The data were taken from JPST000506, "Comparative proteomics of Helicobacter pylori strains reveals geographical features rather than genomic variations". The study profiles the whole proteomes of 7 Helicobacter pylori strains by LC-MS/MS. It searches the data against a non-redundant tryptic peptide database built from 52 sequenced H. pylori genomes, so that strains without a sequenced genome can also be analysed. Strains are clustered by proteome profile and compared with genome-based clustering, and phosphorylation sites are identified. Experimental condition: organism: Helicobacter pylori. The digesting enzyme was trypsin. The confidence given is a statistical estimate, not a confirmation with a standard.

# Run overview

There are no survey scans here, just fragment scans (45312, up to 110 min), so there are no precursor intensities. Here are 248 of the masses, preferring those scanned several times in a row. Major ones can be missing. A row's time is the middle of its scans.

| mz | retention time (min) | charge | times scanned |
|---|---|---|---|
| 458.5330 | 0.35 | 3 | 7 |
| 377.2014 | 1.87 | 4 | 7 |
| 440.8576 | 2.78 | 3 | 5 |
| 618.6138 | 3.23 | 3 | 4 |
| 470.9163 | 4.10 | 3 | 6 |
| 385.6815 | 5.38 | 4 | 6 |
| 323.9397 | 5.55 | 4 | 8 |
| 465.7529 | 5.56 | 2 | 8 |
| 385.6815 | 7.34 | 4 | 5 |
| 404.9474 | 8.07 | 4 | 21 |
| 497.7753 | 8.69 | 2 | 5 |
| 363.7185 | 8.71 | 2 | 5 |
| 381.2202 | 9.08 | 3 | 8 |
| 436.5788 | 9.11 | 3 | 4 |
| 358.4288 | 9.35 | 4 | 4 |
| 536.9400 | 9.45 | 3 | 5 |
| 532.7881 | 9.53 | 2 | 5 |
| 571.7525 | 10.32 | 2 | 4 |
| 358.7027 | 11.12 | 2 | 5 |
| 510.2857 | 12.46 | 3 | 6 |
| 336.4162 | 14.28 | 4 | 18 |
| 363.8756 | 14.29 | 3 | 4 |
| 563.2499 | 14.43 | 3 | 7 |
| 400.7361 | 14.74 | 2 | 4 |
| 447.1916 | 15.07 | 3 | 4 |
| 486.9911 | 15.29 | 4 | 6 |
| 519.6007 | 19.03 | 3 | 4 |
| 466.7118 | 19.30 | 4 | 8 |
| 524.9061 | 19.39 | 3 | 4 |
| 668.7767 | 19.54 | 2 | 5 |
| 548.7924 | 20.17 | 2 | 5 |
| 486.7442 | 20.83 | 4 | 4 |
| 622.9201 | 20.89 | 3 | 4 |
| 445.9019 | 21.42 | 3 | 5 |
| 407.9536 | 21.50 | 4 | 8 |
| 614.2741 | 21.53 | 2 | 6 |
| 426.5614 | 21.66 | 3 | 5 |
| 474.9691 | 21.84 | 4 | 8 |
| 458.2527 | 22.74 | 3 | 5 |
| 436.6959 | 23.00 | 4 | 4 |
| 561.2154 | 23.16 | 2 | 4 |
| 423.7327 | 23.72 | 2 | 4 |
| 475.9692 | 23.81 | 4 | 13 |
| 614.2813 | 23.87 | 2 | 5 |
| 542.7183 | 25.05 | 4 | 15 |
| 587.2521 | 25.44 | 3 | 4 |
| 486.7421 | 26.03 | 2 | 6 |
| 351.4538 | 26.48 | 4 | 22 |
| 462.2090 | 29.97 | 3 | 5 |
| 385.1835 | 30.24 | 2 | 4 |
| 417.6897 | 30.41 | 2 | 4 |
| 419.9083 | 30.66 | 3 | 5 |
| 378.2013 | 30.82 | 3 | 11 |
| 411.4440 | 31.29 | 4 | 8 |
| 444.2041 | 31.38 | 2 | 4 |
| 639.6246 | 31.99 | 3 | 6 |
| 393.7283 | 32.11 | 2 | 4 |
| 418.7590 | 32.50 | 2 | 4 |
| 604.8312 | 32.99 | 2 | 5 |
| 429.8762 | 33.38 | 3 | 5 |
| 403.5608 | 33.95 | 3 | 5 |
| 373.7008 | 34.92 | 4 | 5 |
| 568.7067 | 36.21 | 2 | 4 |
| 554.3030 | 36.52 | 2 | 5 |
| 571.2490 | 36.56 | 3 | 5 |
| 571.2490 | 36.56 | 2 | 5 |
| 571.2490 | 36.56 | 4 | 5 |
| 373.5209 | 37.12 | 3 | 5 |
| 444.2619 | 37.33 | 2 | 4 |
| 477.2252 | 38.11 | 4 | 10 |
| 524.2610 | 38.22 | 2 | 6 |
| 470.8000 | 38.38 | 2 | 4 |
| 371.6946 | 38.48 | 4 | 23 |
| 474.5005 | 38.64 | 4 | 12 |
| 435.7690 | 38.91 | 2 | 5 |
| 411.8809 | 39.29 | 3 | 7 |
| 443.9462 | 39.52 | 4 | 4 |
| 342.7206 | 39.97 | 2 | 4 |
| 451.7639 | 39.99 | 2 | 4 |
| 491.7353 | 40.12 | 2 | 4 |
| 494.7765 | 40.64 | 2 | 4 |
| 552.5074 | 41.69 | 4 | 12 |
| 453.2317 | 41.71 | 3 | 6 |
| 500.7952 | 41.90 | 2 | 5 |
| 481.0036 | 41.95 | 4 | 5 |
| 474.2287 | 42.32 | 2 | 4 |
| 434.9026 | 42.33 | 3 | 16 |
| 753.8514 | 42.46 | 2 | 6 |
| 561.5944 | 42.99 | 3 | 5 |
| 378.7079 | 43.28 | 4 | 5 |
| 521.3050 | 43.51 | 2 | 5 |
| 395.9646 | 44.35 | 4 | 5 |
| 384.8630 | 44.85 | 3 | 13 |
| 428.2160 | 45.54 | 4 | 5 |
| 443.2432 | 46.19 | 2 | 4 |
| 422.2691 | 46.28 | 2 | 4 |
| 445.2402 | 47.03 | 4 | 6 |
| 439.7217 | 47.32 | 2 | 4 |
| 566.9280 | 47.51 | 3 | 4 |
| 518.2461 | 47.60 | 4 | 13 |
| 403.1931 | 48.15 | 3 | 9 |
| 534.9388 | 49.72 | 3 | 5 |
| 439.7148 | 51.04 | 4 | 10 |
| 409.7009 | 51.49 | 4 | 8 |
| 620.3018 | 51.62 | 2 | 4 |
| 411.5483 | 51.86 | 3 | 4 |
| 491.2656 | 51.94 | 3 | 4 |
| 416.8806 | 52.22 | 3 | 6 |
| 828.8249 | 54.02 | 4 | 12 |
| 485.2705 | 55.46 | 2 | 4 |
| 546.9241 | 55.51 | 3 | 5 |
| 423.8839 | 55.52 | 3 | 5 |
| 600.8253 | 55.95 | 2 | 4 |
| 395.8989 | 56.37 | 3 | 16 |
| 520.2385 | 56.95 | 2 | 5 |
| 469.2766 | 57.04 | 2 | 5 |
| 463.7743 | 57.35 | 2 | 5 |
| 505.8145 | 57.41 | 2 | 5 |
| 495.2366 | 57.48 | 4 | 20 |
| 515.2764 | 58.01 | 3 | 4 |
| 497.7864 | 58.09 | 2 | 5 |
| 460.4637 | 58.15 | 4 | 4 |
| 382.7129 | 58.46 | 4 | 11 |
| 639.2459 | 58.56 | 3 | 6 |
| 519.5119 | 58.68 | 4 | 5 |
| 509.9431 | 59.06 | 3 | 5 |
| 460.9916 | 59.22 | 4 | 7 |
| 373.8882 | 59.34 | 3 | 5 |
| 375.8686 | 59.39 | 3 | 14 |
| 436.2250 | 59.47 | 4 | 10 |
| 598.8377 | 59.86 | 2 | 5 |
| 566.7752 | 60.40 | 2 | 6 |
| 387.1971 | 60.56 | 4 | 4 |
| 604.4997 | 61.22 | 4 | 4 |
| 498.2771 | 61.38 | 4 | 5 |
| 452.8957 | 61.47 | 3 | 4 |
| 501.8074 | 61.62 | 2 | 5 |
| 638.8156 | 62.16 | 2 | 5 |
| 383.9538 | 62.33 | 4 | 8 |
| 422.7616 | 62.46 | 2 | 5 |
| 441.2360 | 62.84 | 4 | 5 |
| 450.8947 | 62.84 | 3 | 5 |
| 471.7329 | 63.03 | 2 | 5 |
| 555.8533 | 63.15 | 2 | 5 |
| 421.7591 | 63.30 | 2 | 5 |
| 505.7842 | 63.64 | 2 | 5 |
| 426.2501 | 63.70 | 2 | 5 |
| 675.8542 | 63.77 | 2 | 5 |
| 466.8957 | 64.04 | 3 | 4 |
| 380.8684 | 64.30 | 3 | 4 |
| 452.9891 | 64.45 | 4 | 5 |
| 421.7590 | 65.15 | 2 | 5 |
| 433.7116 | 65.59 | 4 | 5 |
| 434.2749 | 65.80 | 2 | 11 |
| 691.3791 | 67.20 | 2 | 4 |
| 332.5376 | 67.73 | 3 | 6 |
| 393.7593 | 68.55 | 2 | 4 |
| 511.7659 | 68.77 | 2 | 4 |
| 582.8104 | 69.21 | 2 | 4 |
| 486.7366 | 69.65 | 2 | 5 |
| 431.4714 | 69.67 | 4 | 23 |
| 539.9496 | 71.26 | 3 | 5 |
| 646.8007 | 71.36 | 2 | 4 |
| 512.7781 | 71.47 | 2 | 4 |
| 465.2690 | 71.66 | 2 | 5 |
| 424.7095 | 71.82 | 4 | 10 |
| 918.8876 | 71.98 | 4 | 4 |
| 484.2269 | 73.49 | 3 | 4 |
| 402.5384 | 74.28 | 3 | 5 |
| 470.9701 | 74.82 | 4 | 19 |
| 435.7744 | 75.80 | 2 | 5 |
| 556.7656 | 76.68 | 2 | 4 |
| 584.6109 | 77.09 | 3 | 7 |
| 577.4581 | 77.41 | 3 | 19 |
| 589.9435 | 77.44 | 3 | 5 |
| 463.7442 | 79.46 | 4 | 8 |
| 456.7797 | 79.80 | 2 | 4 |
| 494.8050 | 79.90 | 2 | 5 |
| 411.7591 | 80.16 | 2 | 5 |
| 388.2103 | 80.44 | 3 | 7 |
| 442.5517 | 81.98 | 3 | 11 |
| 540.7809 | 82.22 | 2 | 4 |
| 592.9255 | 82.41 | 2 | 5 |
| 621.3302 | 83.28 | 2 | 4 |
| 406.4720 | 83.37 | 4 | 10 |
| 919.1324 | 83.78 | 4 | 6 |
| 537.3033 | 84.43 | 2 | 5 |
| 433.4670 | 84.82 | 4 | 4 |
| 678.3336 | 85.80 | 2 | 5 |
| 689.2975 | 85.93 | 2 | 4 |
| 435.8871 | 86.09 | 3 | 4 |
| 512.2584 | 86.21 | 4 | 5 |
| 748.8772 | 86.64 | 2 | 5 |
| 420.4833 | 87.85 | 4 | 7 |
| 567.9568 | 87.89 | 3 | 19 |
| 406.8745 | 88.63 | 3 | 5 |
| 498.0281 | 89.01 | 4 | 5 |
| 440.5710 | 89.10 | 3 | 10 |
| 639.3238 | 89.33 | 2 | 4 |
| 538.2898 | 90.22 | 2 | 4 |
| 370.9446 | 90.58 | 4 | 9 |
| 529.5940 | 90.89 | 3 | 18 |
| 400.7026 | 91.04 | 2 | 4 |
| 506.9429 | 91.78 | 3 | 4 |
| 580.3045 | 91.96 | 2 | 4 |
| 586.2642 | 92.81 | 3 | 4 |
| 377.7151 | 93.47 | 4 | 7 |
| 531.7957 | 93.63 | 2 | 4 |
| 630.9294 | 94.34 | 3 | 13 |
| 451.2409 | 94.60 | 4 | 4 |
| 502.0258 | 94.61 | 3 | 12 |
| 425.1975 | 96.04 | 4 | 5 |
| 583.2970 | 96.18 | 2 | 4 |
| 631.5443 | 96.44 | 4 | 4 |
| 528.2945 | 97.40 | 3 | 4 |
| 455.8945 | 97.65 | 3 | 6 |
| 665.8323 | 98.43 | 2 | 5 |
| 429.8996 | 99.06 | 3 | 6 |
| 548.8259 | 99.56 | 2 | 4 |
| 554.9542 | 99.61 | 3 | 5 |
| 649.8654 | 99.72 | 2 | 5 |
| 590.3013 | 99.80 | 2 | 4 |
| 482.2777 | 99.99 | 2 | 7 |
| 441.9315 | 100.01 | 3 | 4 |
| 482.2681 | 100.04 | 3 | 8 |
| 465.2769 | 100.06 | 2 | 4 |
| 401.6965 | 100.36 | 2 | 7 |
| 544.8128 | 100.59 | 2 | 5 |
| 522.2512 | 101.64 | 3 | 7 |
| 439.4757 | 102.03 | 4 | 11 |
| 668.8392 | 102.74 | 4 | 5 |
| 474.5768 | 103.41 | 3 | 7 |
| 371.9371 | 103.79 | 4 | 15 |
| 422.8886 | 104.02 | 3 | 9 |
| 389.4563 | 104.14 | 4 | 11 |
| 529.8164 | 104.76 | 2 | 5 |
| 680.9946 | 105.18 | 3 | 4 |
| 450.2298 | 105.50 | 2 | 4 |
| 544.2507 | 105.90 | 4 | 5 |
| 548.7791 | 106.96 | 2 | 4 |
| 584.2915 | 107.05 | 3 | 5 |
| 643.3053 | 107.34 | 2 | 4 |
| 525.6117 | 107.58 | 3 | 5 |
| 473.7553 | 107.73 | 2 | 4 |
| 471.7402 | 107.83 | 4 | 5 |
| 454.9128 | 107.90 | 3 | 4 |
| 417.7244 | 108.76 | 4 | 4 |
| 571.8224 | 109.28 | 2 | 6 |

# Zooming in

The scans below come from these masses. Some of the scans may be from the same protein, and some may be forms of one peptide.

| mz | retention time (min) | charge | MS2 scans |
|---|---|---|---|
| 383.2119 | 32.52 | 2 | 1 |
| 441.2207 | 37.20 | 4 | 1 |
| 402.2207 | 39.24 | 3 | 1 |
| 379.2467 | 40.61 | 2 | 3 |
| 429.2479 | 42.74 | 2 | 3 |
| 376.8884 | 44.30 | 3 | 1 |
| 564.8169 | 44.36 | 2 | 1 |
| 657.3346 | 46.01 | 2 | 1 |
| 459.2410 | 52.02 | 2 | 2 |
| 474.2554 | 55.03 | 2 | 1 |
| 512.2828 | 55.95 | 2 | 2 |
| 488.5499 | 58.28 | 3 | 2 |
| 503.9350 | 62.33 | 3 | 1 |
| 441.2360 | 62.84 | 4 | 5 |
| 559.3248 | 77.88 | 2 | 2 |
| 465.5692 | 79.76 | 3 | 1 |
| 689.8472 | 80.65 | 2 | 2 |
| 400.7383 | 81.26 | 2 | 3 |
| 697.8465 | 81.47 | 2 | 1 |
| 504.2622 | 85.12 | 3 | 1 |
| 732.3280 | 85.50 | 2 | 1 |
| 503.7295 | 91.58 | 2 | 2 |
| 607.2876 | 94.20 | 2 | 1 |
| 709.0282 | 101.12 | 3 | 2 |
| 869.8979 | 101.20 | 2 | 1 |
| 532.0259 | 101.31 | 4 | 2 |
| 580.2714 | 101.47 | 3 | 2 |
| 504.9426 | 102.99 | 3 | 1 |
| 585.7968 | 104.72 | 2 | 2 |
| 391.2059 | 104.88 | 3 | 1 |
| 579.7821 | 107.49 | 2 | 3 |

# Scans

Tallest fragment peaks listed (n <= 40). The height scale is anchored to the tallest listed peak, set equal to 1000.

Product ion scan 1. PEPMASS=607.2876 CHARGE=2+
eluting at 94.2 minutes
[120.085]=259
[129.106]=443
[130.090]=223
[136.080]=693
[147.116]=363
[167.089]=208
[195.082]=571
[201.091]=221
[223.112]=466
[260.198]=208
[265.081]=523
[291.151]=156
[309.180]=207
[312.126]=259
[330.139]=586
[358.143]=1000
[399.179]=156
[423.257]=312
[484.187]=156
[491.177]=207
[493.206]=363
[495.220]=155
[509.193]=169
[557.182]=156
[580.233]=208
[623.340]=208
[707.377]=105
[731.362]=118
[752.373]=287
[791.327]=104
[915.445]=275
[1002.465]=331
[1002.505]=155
ID: NPSYEEAYLK (prob. 0.99)
Protein: DNA-protecting protein DprA (dprA, A0A438ZPJ3)
Peak annotations:
147.116 → y1
260.198 → y2
423.257 → y3
623.340 → y5
752.373 → y6
791.327 → b7
915.445 → y7
1002.465 → y8

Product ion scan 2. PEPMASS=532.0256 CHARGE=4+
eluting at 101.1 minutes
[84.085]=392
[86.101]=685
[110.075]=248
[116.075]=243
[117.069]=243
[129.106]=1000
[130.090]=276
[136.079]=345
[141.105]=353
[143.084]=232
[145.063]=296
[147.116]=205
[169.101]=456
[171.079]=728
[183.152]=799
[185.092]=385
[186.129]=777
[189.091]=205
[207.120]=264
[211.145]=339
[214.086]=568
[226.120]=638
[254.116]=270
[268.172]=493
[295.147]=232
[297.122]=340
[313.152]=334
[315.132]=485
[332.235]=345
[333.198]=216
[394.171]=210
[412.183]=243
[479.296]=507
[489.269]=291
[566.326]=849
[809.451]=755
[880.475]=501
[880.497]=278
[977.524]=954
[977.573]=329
ID: SGSTPLGASTSTTPAGSVSFGKK (prob. 0.90)
Protein: PorB subunit of pyruvate:flavodoxin oxidoreductase (porB, O68224)
Peak annotations:
145.063 → b2
147.116 → y1
214.086 → b3-H2O
226.120 → int. PAG
313.152 → int. PAGS
315.132 → b4-H2O
332.235 → y3
333.198 → y6(2+)
412.183 → b5-H2O
479.296 → y4
489.269 → y10(2+)
566.326 → y5
809.451 → y8
880.497 → y9
977.524 → y10

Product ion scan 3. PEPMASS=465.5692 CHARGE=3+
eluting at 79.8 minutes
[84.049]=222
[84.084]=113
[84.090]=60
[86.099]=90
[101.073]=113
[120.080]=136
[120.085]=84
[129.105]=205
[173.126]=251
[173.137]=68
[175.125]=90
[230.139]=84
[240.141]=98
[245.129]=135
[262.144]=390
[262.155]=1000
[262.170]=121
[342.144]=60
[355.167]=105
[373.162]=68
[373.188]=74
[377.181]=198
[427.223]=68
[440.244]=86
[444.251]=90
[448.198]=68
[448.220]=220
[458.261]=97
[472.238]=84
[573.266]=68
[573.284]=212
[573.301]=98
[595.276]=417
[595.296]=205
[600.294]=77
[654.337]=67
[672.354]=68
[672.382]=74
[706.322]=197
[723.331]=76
ID: SIKEDVQFADSR (prob. 0.99)
Protein: Urease subunit beta (ureB, P69996)
Peak annotations:
86.099 → imm(L/I)
120.080 → imm(F)
173.126 → a2
245.129 → y2-NH3
262.155 → y2
377.181 → y3
440.244 → b4-H2O
448.220 → y4
458.261 → b4
472.238 → int. KEDV
573.284 → b5
595.276 → y5
654.337 → y11(2+)
672.354 → b6
706.322 → y6-NH3
723.331 → y6

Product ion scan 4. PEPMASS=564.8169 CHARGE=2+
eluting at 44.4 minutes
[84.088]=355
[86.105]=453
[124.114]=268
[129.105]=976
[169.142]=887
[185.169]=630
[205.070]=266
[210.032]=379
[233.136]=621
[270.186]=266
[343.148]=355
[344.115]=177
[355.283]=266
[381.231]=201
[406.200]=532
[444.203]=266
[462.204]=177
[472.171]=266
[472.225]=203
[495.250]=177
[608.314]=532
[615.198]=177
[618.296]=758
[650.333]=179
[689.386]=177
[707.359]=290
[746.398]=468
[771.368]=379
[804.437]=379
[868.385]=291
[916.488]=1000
ID: VIGIKPDMQK (prob. 0.90)
Protein: Zinc metalloprotease (rseP, A0AAE7ARZ2)
Peak annotations:
270.186 → b3
472.225 → int. KPDM
618.296 → y5
746.398 → y6
916.488 → y8

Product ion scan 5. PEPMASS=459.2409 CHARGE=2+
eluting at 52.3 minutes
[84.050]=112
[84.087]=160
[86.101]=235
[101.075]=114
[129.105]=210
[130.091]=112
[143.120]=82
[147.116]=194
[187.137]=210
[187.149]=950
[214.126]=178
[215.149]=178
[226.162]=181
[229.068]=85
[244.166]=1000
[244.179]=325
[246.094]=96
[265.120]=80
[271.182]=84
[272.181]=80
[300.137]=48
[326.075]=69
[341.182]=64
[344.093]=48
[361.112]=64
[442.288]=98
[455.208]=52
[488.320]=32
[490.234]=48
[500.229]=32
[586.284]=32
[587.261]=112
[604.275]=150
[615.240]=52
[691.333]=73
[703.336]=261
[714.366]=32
ID: TLVNMDPK (prob. 0.99)
Protein: DNA-directed RNA polymerase subunit omega (rpoZ, P60325)
Peak annotations:
244.166 → y2
341.182 → y3-H2O
490.234 → y4
604.275 → y5
703.336 → y6

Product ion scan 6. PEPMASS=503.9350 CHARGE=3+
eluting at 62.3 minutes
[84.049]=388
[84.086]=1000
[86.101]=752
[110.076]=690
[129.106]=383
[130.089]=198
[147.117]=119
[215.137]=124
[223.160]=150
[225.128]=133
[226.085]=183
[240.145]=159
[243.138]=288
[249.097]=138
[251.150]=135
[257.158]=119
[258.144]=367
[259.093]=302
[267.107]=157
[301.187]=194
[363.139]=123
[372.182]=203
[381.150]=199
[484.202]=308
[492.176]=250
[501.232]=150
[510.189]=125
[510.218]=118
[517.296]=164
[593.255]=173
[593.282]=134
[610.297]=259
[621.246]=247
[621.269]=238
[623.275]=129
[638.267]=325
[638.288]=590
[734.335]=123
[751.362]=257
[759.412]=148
ID: KENEHIIEELQK (prob. 0.99)
Protein: PorB subunit of pyruvate:flavodoxin oxidoreductase (porB, O68224)
Peak annotations:
130.089 → y1-NH3
257.158 → y2-H2O
258.144 → b2
363.139 → int. NEH-H2O
372.182 → b3
381.150 → int. NEH
484.202 → b4-NH3
501.232 → b4
510.189 → int. ENEH
517.296 → y4
621.269 → b5-NH3
638.288 → b5
734.335 → b6-NH3
751.362 → b6
759.412 → y6

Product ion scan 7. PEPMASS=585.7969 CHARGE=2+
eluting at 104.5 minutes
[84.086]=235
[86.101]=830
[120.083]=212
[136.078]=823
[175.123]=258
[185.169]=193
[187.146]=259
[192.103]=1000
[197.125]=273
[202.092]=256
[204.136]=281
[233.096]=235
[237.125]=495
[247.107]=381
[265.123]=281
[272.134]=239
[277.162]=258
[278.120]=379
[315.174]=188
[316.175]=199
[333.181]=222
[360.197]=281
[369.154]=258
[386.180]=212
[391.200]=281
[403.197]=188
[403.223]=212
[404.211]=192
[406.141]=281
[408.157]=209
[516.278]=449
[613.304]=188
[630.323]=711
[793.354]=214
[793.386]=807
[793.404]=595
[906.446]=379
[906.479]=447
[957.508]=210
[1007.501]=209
ID: YTIYNINNR (prob. 0.99)
Protein: Hemolysin (F7218_05725, A0A1Q2RUL0)
Peak annotations:
136.078 → imm(Y)
237.125 → a2
247.107 → b2-H2O
265.123 → b2
272.134 → y2-NH3
360.197 → b3-H2O
386.180 → y3-NH3
403.197 → y3
516.278 → y4
613.304 → y5-NH3
630.323 → y5
793.386 → y6
906.479 → y7
1007.501 → y8

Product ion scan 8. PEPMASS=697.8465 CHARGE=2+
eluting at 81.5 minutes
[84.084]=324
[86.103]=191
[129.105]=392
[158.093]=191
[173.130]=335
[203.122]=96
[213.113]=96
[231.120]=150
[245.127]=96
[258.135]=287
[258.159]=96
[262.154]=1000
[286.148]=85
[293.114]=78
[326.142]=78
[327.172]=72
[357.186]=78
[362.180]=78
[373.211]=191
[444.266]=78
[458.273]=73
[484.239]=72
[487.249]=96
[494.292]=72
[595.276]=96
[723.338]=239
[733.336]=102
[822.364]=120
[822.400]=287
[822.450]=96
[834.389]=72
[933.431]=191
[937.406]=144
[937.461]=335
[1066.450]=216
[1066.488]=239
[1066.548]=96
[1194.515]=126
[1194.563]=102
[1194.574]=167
The same neutral mass as scan 3, in a different charge state, but 2 min later. Shared peaks include scan 3's y2, y5 and y6.
ID: SIKEDVQFADSR (prob. 0.99)
Protein: Urease subunit beta (ureB, P69996)
Peak annotations:
158.093 → y1-NH3
173.130 → a2
245.127 → y2-NH3
262.154 → y2
362.180 → y6(2+)
595.276 → y5
723.338 → y6
822.400 → y7
1066.488 → y9
1194.574 → y10

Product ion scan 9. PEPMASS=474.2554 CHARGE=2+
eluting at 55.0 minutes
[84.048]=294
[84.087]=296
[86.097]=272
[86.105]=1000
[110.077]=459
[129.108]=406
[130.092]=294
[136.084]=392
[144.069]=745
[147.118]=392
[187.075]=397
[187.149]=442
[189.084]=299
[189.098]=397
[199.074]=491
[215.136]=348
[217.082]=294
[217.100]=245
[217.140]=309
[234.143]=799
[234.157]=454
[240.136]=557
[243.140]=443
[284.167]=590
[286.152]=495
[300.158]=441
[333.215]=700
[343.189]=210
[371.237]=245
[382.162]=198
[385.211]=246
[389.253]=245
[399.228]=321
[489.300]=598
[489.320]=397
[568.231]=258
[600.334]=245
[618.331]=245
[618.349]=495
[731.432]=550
ID: DTLEGVVSK (prob. 0.99)
Protein: Sodium/glutamate symporter (gltS, A0A238GX23)
Peak annotations:
86.097 → imm(L/I)
189.084 → a2
199.074 → b2-H2O
217.082 → b2
234.143 → y2
300.158 → int. LEG
333.215 → y3
385.211 → int. EGVV
489.300 → y5
600.334 → y6-H2O
618.349 → y6
731.432 → y7

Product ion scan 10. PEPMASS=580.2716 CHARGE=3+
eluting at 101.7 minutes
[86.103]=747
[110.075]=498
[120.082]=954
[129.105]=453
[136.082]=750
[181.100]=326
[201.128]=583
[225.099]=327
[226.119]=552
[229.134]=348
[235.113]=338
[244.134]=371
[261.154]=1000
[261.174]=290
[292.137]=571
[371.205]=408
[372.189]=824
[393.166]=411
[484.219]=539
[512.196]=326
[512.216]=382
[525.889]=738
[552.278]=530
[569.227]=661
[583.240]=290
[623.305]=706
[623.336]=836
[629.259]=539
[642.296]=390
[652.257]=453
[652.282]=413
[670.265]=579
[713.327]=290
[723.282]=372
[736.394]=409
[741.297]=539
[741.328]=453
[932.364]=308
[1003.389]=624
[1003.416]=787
ID: ASTDHGTAFDIAYQNK (prob. 0.90)
Protein: 4-hydroxythreonine-4-phosphate dehydrogenase (pdxA, A0ABD7CET5)
Peak annotations:
120.082 → imm(F)
244.134 → y2-NH3
261.154 → y2
371.205 → y3-H2O
372.189 → y3-NH3
512.216 → b5
552.278 → y4
569.227 → b6
623.305 → y5
652.257 → b7-H2O
736.394 → y6
741.328 → b8
1003.416 → b10

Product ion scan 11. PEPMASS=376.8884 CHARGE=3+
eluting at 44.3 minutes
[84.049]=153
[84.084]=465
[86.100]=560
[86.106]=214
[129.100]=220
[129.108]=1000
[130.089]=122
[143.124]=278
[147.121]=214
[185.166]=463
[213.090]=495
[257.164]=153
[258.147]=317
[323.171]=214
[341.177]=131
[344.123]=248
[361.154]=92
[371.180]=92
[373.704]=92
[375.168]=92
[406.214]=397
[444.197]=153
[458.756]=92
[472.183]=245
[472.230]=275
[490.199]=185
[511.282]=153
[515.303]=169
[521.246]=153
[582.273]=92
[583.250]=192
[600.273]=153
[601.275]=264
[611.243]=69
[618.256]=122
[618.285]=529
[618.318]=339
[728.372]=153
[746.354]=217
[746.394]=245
ID: VIGIKPDMQK (prob. 0.99)
Protein: Zinc metalloprotease (rseP, A0AAE7ARZ2)
Peak annotations:
86.100 → imm(L/I)
130.089 → y1-NH3
185.166 → a2
257.164 → y2-H2O
258.147 → y2-NH3
373.704 → y6(2+)
406.214 → y3
458.756 → y8(2+)
472.230 → int. KPDM
515.303 → y9(2+)
521.246 → y4
600.273 → y5-H2O
601.275 → y5-NH3
618.285 → y5
728.372 → y6-H2O
746.394 → y6

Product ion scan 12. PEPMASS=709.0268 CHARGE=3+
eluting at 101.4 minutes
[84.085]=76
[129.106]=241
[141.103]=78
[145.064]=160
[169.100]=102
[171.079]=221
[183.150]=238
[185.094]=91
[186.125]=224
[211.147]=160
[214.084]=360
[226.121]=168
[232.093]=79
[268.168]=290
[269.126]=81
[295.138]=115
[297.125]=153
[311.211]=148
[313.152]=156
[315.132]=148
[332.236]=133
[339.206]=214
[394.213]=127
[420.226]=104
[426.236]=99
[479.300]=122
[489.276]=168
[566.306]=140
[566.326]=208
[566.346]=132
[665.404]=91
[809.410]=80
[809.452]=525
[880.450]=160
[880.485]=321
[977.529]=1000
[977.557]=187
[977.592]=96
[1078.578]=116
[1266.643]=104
Same neutral mass as scan 2, at another charge and at about the same time. The peaks in common include scan 2's b2, y3, y4, y5, y8, y9, y10 and y10(2+).
ID: SGSTPLGASTSTTPAGSVSFGKK (prob. 0.90)
Protein: PorB subunit of pyruvate:flavodoxin oxidoreductase (porB, O68224)
Peak annotations:
145.064 → b2
186.125 → int. GK
214.084 → b3-H2O
226.121 → int. PAG
232.093 → b3
268.168 → int. PLG
313.152 → int. PAGS
315.132 → b4-H2O
332.236 → y3
339.206 → int. PLGA
420.226 → int. SFGK
426.236 → int. PLGAS
479.300 → y4
489.276 → y10(2+)
566.326 → y5
665.404 → y6
809.452 → y8
880.485 → y9
977.529 → y10
1078.578 → y11

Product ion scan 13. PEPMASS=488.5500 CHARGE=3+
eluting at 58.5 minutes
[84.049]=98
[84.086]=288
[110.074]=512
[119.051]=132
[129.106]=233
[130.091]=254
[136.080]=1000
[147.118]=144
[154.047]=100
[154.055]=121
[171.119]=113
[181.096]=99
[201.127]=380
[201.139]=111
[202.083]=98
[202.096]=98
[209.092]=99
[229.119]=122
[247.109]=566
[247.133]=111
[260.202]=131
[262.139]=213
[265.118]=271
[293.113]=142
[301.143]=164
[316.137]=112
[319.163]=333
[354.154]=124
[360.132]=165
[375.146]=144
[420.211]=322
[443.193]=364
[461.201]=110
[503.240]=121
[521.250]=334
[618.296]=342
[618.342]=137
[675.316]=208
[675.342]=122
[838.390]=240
ID: EYVSM[Oxidation]YGPTTGDK (prob. 0.99)
Protein: Urease subunit beta (ureB, P69996)
Peak annotations:
202.096 → y4-NH3(2+)
262.139 → y2
265.118 → a2
293.113 → b2
301.143 → y6-NH3(2+)
319.163 → y3
420.211 → y4
461.201 → b4-H2O
503.240 → y5-H2O
521.250 → y5
675.342 → y7
838.390 → y8

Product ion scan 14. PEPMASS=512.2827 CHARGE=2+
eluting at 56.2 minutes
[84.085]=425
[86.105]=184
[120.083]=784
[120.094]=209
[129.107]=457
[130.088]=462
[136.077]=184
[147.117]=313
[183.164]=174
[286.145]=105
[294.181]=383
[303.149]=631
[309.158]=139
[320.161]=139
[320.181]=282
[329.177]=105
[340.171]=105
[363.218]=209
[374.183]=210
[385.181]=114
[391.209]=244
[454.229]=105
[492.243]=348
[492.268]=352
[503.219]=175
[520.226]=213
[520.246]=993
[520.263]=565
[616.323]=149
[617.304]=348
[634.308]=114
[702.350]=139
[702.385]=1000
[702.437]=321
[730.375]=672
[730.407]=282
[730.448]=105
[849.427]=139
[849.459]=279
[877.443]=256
ID: YRAEPIFK (prob. 0.95)
Protein: DUF386 family protein (EC547_02205, A0AB37V0M2)
Peak annotations:
120.083 → imm(F)
130.088 → y1-NH3
136.077 → imm(Y)
294.181 → y2
303.149 → b2-NH3
309.158 → b5(2+)
363.218 → a3
374.183 → b3-NH3
391.209 → b3
503.219 → b4-NH3
520.246 → b4
616.323 → y5-NH3
617.304 → b5
730.375 → b6
849.459 → a7
877.443 → b7

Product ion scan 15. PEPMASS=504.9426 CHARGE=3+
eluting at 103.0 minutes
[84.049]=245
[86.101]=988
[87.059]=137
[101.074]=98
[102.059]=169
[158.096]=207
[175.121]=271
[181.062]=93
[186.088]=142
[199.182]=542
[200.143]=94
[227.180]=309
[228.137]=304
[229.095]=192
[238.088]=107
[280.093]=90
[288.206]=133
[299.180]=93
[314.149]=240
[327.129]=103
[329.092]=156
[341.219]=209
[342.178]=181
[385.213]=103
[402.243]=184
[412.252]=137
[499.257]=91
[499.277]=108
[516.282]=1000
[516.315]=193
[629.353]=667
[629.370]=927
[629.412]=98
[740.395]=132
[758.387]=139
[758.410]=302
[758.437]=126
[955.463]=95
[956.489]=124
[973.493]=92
ID: IINAQNTEINNLR (prob. 0.99)
Protein: Tat pathway signal sequence domain protein (AA973_02775, A0A1A9H8K6)
Peak annotations:
175.121 → y1
199.182 → a2
288.206 → y2
341.219 → b3
342.178 → int. INN
385.213 → y3-NH3
402.243 → y3
412.252 → b4
499.257 → y4-NH3
499.277 → parent-NH3(3+)
516.282 → y4
629.370 → y5
740.395 → y6-H2O
758.410 → y6
956.489 → y8-NH3
973.493 → y8

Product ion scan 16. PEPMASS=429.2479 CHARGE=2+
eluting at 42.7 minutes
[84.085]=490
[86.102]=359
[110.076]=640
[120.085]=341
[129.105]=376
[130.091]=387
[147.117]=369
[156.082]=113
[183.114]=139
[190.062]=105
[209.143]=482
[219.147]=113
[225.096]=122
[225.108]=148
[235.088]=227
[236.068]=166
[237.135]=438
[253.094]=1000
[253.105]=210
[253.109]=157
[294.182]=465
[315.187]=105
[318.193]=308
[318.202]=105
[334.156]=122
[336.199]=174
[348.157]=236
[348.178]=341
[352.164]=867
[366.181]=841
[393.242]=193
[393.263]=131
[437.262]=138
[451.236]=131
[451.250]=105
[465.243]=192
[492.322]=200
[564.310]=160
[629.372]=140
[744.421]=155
ID: LDHVVFK (prob. 0.95)
Protein: Hemolysin (F7218_05725, A0A1Q2RUL0)
Peak annotations:
294.182 → y2
315.187 → y5(2+)
366.181 → b3
393.242 → y3
465.243 → b4
492.322 → y4
564.310 → b5
629.372 → y5

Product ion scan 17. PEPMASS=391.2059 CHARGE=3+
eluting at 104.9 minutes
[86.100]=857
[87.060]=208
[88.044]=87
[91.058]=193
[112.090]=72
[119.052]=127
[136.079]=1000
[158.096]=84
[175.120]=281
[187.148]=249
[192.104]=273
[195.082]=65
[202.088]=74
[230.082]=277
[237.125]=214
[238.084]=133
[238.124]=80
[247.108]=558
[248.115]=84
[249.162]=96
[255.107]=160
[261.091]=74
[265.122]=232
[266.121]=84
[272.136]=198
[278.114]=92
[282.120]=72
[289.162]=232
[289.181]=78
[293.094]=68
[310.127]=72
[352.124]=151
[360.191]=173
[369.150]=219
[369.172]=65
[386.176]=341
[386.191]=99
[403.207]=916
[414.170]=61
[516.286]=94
ID: YTIYNINNR picked at isotope +1 (prob. 0.98)
Protein: Hemolysin (F7218_05725, A0A1Q2RUL0)
Peak annotations:
175.120 → y1
237.125 → a2
247.108 → b2-H2O
265.122 → b2
272.136 → y2-NH3
289.162 → y2
360.191 → b3-H2O
386.176 → y3-NH3
403.207 → y3
516.286 → y4

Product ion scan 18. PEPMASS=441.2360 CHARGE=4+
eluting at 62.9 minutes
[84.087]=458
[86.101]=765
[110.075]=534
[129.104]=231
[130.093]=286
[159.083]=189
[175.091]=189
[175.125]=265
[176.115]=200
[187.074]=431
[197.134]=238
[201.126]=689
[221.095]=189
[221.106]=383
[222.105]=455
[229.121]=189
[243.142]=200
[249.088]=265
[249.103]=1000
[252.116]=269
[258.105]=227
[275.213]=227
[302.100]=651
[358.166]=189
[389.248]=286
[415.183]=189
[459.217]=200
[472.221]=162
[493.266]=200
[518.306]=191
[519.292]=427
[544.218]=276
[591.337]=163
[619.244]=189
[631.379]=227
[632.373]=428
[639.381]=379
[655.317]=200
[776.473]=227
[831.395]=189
ID: DADIEIVETHHNLKK (prob. 0.90)
Protein: 4-hydroxy-tetrahydrodipicolinate reductase (dapB, A0AAE7DUN9)
Peak annotations:
129.104 → y1-H2O
187.074 → b2
275.213 → y2
302.100 → b3
415.183 → b4
544.218 → b5
639.381 → y5

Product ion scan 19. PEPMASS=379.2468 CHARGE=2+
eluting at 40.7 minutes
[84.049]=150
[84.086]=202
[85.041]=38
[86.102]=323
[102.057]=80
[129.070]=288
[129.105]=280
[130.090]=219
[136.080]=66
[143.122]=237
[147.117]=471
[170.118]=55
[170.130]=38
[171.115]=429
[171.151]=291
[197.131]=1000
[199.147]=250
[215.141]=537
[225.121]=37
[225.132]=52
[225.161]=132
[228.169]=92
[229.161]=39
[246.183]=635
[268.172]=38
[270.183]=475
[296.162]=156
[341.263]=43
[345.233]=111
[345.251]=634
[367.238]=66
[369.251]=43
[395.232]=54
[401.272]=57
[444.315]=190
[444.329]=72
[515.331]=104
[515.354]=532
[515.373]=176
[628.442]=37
ID: EIAVVVK (prob. 0.99)
Protein: Hemolysin (F7218_05725, A0A1Q2RUL0)
Peak annotations:
102.057 → imm(E)
215.141 → a2
225.121 → b2-H2O
246.183 → y2
270.183 → int. AVV
296.162 → b3-H2O
345.251 → y3
369.251 → int. AVVV
395.232 → b4-H2O
444.315 → y4
515.354 → y5
628.442 → y6

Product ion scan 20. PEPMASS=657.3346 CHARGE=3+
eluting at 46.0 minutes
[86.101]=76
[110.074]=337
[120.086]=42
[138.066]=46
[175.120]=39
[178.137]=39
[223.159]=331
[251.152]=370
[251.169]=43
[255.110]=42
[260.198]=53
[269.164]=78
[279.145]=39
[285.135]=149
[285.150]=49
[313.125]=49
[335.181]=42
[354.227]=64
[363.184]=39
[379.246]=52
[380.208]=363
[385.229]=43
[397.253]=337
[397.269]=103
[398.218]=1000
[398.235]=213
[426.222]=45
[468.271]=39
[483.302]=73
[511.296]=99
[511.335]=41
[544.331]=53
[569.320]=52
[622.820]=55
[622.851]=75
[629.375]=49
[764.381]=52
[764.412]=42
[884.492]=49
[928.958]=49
ID: IGGGTGPADGTNATTITPGRR (prob. 0.60); something else (prob. 0.40)
Protein: Urease subunit beta (ureB, P69996), if the peptide is right
Peak annotations:
175.120 → y1
468.271 → y4-NH3
569.320 → y5-NH3
622.851 → y12(2+)
764.412 → y15(2+)
884.492 → y8-NH3
928.958 → y20(2+)

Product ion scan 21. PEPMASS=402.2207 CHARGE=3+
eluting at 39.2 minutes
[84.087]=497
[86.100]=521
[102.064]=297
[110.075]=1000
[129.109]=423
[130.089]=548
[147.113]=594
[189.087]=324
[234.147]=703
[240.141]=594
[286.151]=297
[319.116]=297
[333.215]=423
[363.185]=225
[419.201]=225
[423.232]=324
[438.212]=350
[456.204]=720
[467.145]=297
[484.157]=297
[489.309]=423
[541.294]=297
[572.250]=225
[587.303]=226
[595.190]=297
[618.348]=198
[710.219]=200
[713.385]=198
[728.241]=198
Relative to scan 9, this peptide measures about 257.14 Da heavier. The peaks in common include scan 9's y2, y3, y5 and y6.
ID: EKDTLEGVVSK (prob. 0.90)
Protein: Sodium/glutamate symporter (gltS, A0A238GX23)
Peak annotations:
130.089 → y1-NH3
147.113 → y1
234.147 → y2
333.215 → y3
456.204 → b4-H2O
489.309 → y5
587.303 → b5
618.348 → y6

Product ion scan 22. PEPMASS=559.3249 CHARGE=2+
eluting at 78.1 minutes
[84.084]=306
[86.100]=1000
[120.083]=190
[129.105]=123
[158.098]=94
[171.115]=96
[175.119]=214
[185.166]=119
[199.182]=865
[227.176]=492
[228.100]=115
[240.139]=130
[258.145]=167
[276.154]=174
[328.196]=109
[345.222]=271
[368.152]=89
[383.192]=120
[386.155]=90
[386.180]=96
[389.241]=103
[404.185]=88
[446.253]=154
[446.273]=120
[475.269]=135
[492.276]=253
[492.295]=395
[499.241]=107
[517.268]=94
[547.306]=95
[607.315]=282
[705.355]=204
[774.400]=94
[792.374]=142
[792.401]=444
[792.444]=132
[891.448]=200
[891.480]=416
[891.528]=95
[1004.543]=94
ID: ILVSGTTGLEK (prob. 0.99)
Protein: 4-hydroxy-tetrahydrodipicolinate reductase (dapB, A0AAE7DUN9)
Peak annotations:
199.182 → a2
227.176 → b2
258.145 → y2-H2O
276.154 → y2
389.241 → y3
446.253 → y4
547.306 → y5
774.400 → y8-H2O
792.401 → y8
891.480 → y9
1004.543 → y10

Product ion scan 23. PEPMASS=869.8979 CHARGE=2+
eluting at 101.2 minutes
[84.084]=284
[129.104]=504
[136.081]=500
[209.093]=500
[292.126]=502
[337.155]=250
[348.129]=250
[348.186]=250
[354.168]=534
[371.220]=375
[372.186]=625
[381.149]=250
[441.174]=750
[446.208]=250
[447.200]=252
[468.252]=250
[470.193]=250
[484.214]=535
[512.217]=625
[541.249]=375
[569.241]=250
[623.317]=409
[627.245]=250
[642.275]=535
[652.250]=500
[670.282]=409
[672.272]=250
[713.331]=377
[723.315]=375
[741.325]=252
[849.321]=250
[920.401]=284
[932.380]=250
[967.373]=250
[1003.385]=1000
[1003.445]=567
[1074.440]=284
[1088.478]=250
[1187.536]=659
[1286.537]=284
The same neutral mass as scan 10, at another charge. The peaks in common include that scan's b5, b6, b8 and y5.
ID: ASTDHGTAFDIAYQNK (prob. 0.90)
Protein: 4-hydroxythreonine-4-phosphate dehydrogenase (pdxA, A0ABD7CET5)
Peak annotations:
129.104 → y1-H2O
372.186 → y3-NH3
441.174 → int. STDH
512.217 → b5
569.241 → b6
623.317 → y5
670.282 → b7
713.331 → a8
723.315 → b8-H2O
741.325 → b8
1187.536 → b12

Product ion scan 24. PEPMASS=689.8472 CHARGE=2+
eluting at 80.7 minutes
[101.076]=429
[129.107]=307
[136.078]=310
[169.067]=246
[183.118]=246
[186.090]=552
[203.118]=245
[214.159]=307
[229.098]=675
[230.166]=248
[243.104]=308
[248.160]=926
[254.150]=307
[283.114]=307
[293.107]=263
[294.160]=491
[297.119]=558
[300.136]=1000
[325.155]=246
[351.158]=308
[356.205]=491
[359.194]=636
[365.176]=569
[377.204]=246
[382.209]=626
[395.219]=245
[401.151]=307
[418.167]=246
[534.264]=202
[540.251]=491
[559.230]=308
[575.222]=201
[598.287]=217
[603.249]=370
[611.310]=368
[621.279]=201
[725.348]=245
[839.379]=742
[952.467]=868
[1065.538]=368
ID: ANQLLNNAYETK (prob. 0.99)
Protein: 4-hydroxythreonine-4-phosphate dehydrogenase (pdxA, A0ABD7CET5)
Peak annotations:
136.078 → imm(Y)
186.090 → b2
248.160 → y2
297.119 → b3-NH3
359.194 → y3-H2O
377.204 → y3
611.310 → y5
725.348 → y6
839.379 → y7
952.467 → y8
1065.538 → y9

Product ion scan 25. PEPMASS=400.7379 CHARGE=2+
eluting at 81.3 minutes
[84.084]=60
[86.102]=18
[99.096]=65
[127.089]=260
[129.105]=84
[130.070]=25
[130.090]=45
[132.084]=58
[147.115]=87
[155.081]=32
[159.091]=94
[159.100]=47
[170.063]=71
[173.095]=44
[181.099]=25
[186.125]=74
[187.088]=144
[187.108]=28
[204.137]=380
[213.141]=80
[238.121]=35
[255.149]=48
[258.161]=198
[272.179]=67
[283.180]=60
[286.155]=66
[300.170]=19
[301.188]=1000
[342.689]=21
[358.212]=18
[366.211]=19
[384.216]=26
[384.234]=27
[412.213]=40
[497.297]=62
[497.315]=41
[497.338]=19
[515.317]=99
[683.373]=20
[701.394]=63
ID: VWLTPGK (prob. 0.98)
Protein: Small ribosomal subunit protein uS9 (rpsI, P66637)
Peak annotations:
147.115 → y1
155.081 → int. PG
159.091 → imm(W)
186.125 → y2-H2O
187.108 → y2-NH3
204.137 → y2
258.161 → y5(2+)
286.155 → b2
300.170 → int. WL
301.188 → y3
342.689 → y6-NH3(2+)
497.315 → y5-H2O
515.317 → y5
701.394 → y6

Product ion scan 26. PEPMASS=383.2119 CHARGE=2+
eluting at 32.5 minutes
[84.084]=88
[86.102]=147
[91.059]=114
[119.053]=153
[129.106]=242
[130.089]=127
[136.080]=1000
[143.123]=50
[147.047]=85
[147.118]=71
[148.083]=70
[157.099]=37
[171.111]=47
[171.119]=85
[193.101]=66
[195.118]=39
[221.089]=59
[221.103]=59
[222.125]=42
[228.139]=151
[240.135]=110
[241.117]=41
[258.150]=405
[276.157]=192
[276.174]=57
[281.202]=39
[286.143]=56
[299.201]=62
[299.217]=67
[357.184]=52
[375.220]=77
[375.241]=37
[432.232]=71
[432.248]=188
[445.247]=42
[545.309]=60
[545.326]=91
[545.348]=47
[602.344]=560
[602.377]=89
ID: YGLGVEK (prob. 0.99)
Protein: beta-lactamase (hp1117, A5JGH9)
Peak annotations:
221.089 → b2
258.150 → y2-H2O
276.157 → y2
375.220 → y3
432.248 → y4
545.326 → y5
602.344 → y6

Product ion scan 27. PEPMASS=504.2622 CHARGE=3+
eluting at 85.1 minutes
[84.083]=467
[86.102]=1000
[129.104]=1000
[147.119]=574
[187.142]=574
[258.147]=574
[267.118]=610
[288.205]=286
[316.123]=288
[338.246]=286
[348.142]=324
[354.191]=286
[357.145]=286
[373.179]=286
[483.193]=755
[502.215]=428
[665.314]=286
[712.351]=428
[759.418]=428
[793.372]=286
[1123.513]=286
ID: KEN[Deamidated]EHIIEELQK (prob. 0.40); something else (prob. 0.60)
Protein: PorB subunit of pyruvate:flavodoxin oxidoreductase (porB, O68224), if the peptide is right
Peak annotations:
129.104 → y1-H2O
258.147 → b2
373.179 → b3
502.215 → b4
759.418 → y6
1123.513 → b9

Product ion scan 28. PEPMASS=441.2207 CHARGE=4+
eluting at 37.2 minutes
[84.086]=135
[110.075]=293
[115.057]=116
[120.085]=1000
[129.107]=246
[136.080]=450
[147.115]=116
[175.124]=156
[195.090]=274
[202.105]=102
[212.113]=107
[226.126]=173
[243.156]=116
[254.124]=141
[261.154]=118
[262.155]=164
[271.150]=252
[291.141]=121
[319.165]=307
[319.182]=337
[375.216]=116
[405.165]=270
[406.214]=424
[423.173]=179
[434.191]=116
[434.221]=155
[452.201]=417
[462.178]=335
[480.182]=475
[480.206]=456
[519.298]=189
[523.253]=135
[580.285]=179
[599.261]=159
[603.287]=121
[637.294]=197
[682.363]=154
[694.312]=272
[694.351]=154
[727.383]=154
ID: RNYIYKGEEAYNNK (prob. 0.90)
Protein: beta-lactamase (hp1117, A5JGH9)
Peak annotations:
136.080 → b2(2+)
147.115 → y1
243.156 → a2
254.124 → b2-NH3
261.154 → y2
271.150 → b2
406.214 → a3
434.191 → y7(2+)
434.221 → b3

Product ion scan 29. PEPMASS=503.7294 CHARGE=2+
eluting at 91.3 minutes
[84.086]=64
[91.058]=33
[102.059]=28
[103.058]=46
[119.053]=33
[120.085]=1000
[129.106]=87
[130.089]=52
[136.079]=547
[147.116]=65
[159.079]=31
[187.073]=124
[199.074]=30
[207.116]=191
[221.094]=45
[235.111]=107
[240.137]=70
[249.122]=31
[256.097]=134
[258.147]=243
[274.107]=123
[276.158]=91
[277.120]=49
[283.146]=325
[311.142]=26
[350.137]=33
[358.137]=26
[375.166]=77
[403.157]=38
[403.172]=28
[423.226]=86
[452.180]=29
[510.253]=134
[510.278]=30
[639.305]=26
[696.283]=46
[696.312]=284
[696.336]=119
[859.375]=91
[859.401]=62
ID: FYGESFEK (prob. 0.99)
Protein: DUF386 family protein (EC547_02205, A0AB37V0M2)
Peak annotations:
120.085 → imm(F)
130.089 → y1-NH3
136.079 → imm(Y)
147.116 → y1
258.147 → y2-H2O
274.107 → int. GES
276.158 → y2
283.146 → a2
311.142 → b2
350.137 → int. YGE
423.226 → y3
510.253 → y4
639.305 → y5
696.312 → y6
859.375 → y7

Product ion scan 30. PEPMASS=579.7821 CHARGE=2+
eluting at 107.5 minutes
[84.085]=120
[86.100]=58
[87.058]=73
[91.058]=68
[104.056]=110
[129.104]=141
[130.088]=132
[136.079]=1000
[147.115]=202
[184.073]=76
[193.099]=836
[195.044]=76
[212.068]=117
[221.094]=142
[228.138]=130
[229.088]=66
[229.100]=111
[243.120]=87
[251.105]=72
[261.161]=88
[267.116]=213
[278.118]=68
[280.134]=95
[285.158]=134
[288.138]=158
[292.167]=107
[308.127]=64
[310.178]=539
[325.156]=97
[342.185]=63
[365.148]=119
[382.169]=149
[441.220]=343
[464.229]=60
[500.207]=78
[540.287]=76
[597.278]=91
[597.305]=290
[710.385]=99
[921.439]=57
ID: GYNNLGVMYK (prob. 0.99)
Protein: beta-lactamase (hp1117, A5JGH9)
Peak annotations:
104.056 → imm(M)
129.104 → y1-H2O
130.088 → y1-NH3
136.079 → imm(Y)
147.115 → y1
193.099 → a2
221.094 → b2
228.138 → int. NL
278.118 → int. YN
285.158 → int. NLG
288.138 → int. GVM
292.167 → y2-H2O
310.178 → y2
441.220 → y3
540.287 → y4
597.305 → y5
710.385 → y6
921.439 → y8-NH3

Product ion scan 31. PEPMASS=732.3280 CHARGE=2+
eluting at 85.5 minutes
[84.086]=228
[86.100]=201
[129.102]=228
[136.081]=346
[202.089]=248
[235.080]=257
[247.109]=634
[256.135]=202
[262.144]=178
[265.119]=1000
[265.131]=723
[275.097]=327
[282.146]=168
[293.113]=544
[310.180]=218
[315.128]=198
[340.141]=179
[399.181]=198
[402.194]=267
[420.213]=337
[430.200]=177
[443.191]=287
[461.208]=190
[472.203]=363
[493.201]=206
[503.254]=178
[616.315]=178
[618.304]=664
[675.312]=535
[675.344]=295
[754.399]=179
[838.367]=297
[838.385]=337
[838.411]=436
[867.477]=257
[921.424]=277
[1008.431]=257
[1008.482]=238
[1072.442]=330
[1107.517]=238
Same neutral mass as scan 13, in a different charge state, but 27 min later. Recurring here: that scan's b2, y2, y4, y7 and y8.
ID: EYVSM[Oxidation]YGPTTGDK (prob. 0.99)
Protein: Urease subunit beta (ureB, P69996)
Peak annotations:
129.102 → y1-H2O
262.144 → y2
265.119 → a2
293.113 → b2
402.194 → y4-H2O
420.213 → y4
461.208 → b4-H2O
472.203 → int. PTTGD
503.254 → y5-H2O
618.304 → y6
675.344 → y7
838.385 → y8
1072.442 → y10

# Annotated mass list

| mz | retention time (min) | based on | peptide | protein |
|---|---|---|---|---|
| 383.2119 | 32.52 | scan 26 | YGLGVEK | beta-lactamase (A5JGH9) |
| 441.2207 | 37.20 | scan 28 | RNYIYKGEEAYNNK | beta-lactamase (A5JGH9) |
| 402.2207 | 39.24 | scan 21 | EKDTLEGVVSK | gltS |
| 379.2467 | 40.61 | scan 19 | EIAVVVK | Hemolysin (A0A1Q2RUL0) |
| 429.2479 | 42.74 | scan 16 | LDHVVFK | Hemolysin (A0A1Q2RUL0) |
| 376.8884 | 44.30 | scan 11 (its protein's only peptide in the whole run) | VIGIKPDMQK | rseP (rests on one peptide) |
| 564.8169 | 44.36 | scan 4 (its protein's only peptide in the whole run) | VIGIKPDMQK | rseP (rests on one peptide) |
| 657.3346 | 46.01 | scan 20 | IGGGTGPADGTNATTITPGRR (uncertain) | ureB, if the peptide is right |
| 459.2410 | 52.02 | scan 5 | TLVNMDPK | rpoZ |
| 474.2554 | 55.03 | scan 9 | DTLEGVVSK | gltS |
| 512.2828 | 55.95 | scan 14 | YRAEPIFK | DUF386 family protein (A0AB37V0M2) |
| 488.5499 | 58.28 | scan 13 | EYVSM[Oxidation]YGPTTGDK | ureB |
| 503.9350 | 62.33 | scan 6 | KENEHIIEELQK | porB |
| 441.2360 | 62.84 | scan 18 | DADIEIVETHHNLKK | dapB |
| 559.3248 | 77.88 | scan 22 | ILVSGTTGLEK | dapB |
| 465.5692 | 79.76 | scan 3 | SIKEDVQFADSR | ureB |
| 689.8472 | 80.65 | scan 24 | ANQLLNNAYETK | pdxA |
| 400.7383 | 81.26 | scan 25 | VWLTPGK | rpsI |
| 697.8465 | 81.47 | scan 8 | SIKEDVQFADSR | ureB |
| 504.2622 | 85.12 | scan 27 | KEN[Deamidated]EHIIEELQK (only a guess) | porB, if the peptide is right |
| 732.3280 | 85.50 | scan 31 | EYVSM[Oxidation]YGPTTGDK | ureB |
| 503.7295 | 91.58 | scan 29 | FYGESFEK | DUF386 family protein (A0AB37V0M2) |
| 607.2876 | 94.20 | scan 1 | NPSYEEAYLK | dprA |
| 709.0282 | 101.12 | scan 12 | SGSTPLGASTSTTPAGSVSFGKK | porB |
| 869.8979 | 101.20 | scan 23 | ASTDHGTAFDIAYQNK | pdxA |
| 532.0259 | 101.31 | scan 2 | SGSTPLGASTSTTPAGSVSFGKK | porB |
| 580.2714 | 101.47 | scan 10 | ASTDHGTAFDIAYQNK | pdxA |
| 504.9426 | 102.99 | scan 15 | IINAQNTEINNLR | Tat pathway signal sequence domain protein (A0A1A9H8K6) |
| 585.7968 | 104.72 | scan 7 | YTIYNINNR | Hemolysin (A0A1Q2RUL0) |
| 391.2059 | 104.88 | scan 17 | YTIYNINNR picked at isotope +1 | Hemolysin (A0A1Q2RUL0) |
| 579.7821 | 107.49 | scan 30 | GYNNLGVMYK | beta-lactamase (A5JGH9) |

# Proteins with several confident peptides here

- Scans 2, 6 and 12: 2 peptides of PorB subunit of pyruvate:flavodoxin oxidoreductase (porB, O68224). These scans cover residues 150-172 and 286-297 of its 328 residues. Scan 27 may belong here too.
- Scans 3, 8, 13 and 31: 2 peptides of Urease subunit beta (ureB, P69996). These scans cover residues 8-20 and 327-338 of its 569 residues. Scan 20 may belong here too.
- Scans 7, 16, 17 and 19: 3 peptides of Hemolysin (F7218_05725, A0A1Q2RUL0). These scans cover residues 245-251, 297-305 and 313-319 of its 433 residues.
- Scans 9 and 21: 2 peptides of Sodium/glutamate symporter (gltS, A0A238GX23). These scans cover residues 199-209 of its 408 residues.
- Scans 10, 23 and 24: 2 peptides of 4-hydroxythreonine-4-phosphate dehydrogenase (pdxA, A0ABD7CET5). These scans cover residues 46-57 and 278-293 of its 307 residues.
- Scans 14 and 29: 2 peptides of DUF386 family protein (EC547_02205, A0AB37V0M2). These scans cover residues 149-164 of its 178 residues.
- Scans 18 and 22: 2 peptides of 4-hydroxy-tetrahydrodipicolinate reductase (dapB, A0AAE7DUN9). These scans cover residues 87-97 and 138-152 of its 254 residues.
- Scans 26, 28 and 30: 3 peptides of beta-lactamase (hp1117, A5JGH9). These scans cover residues 31-44, 100-109 and 221-227 of its 256 residues.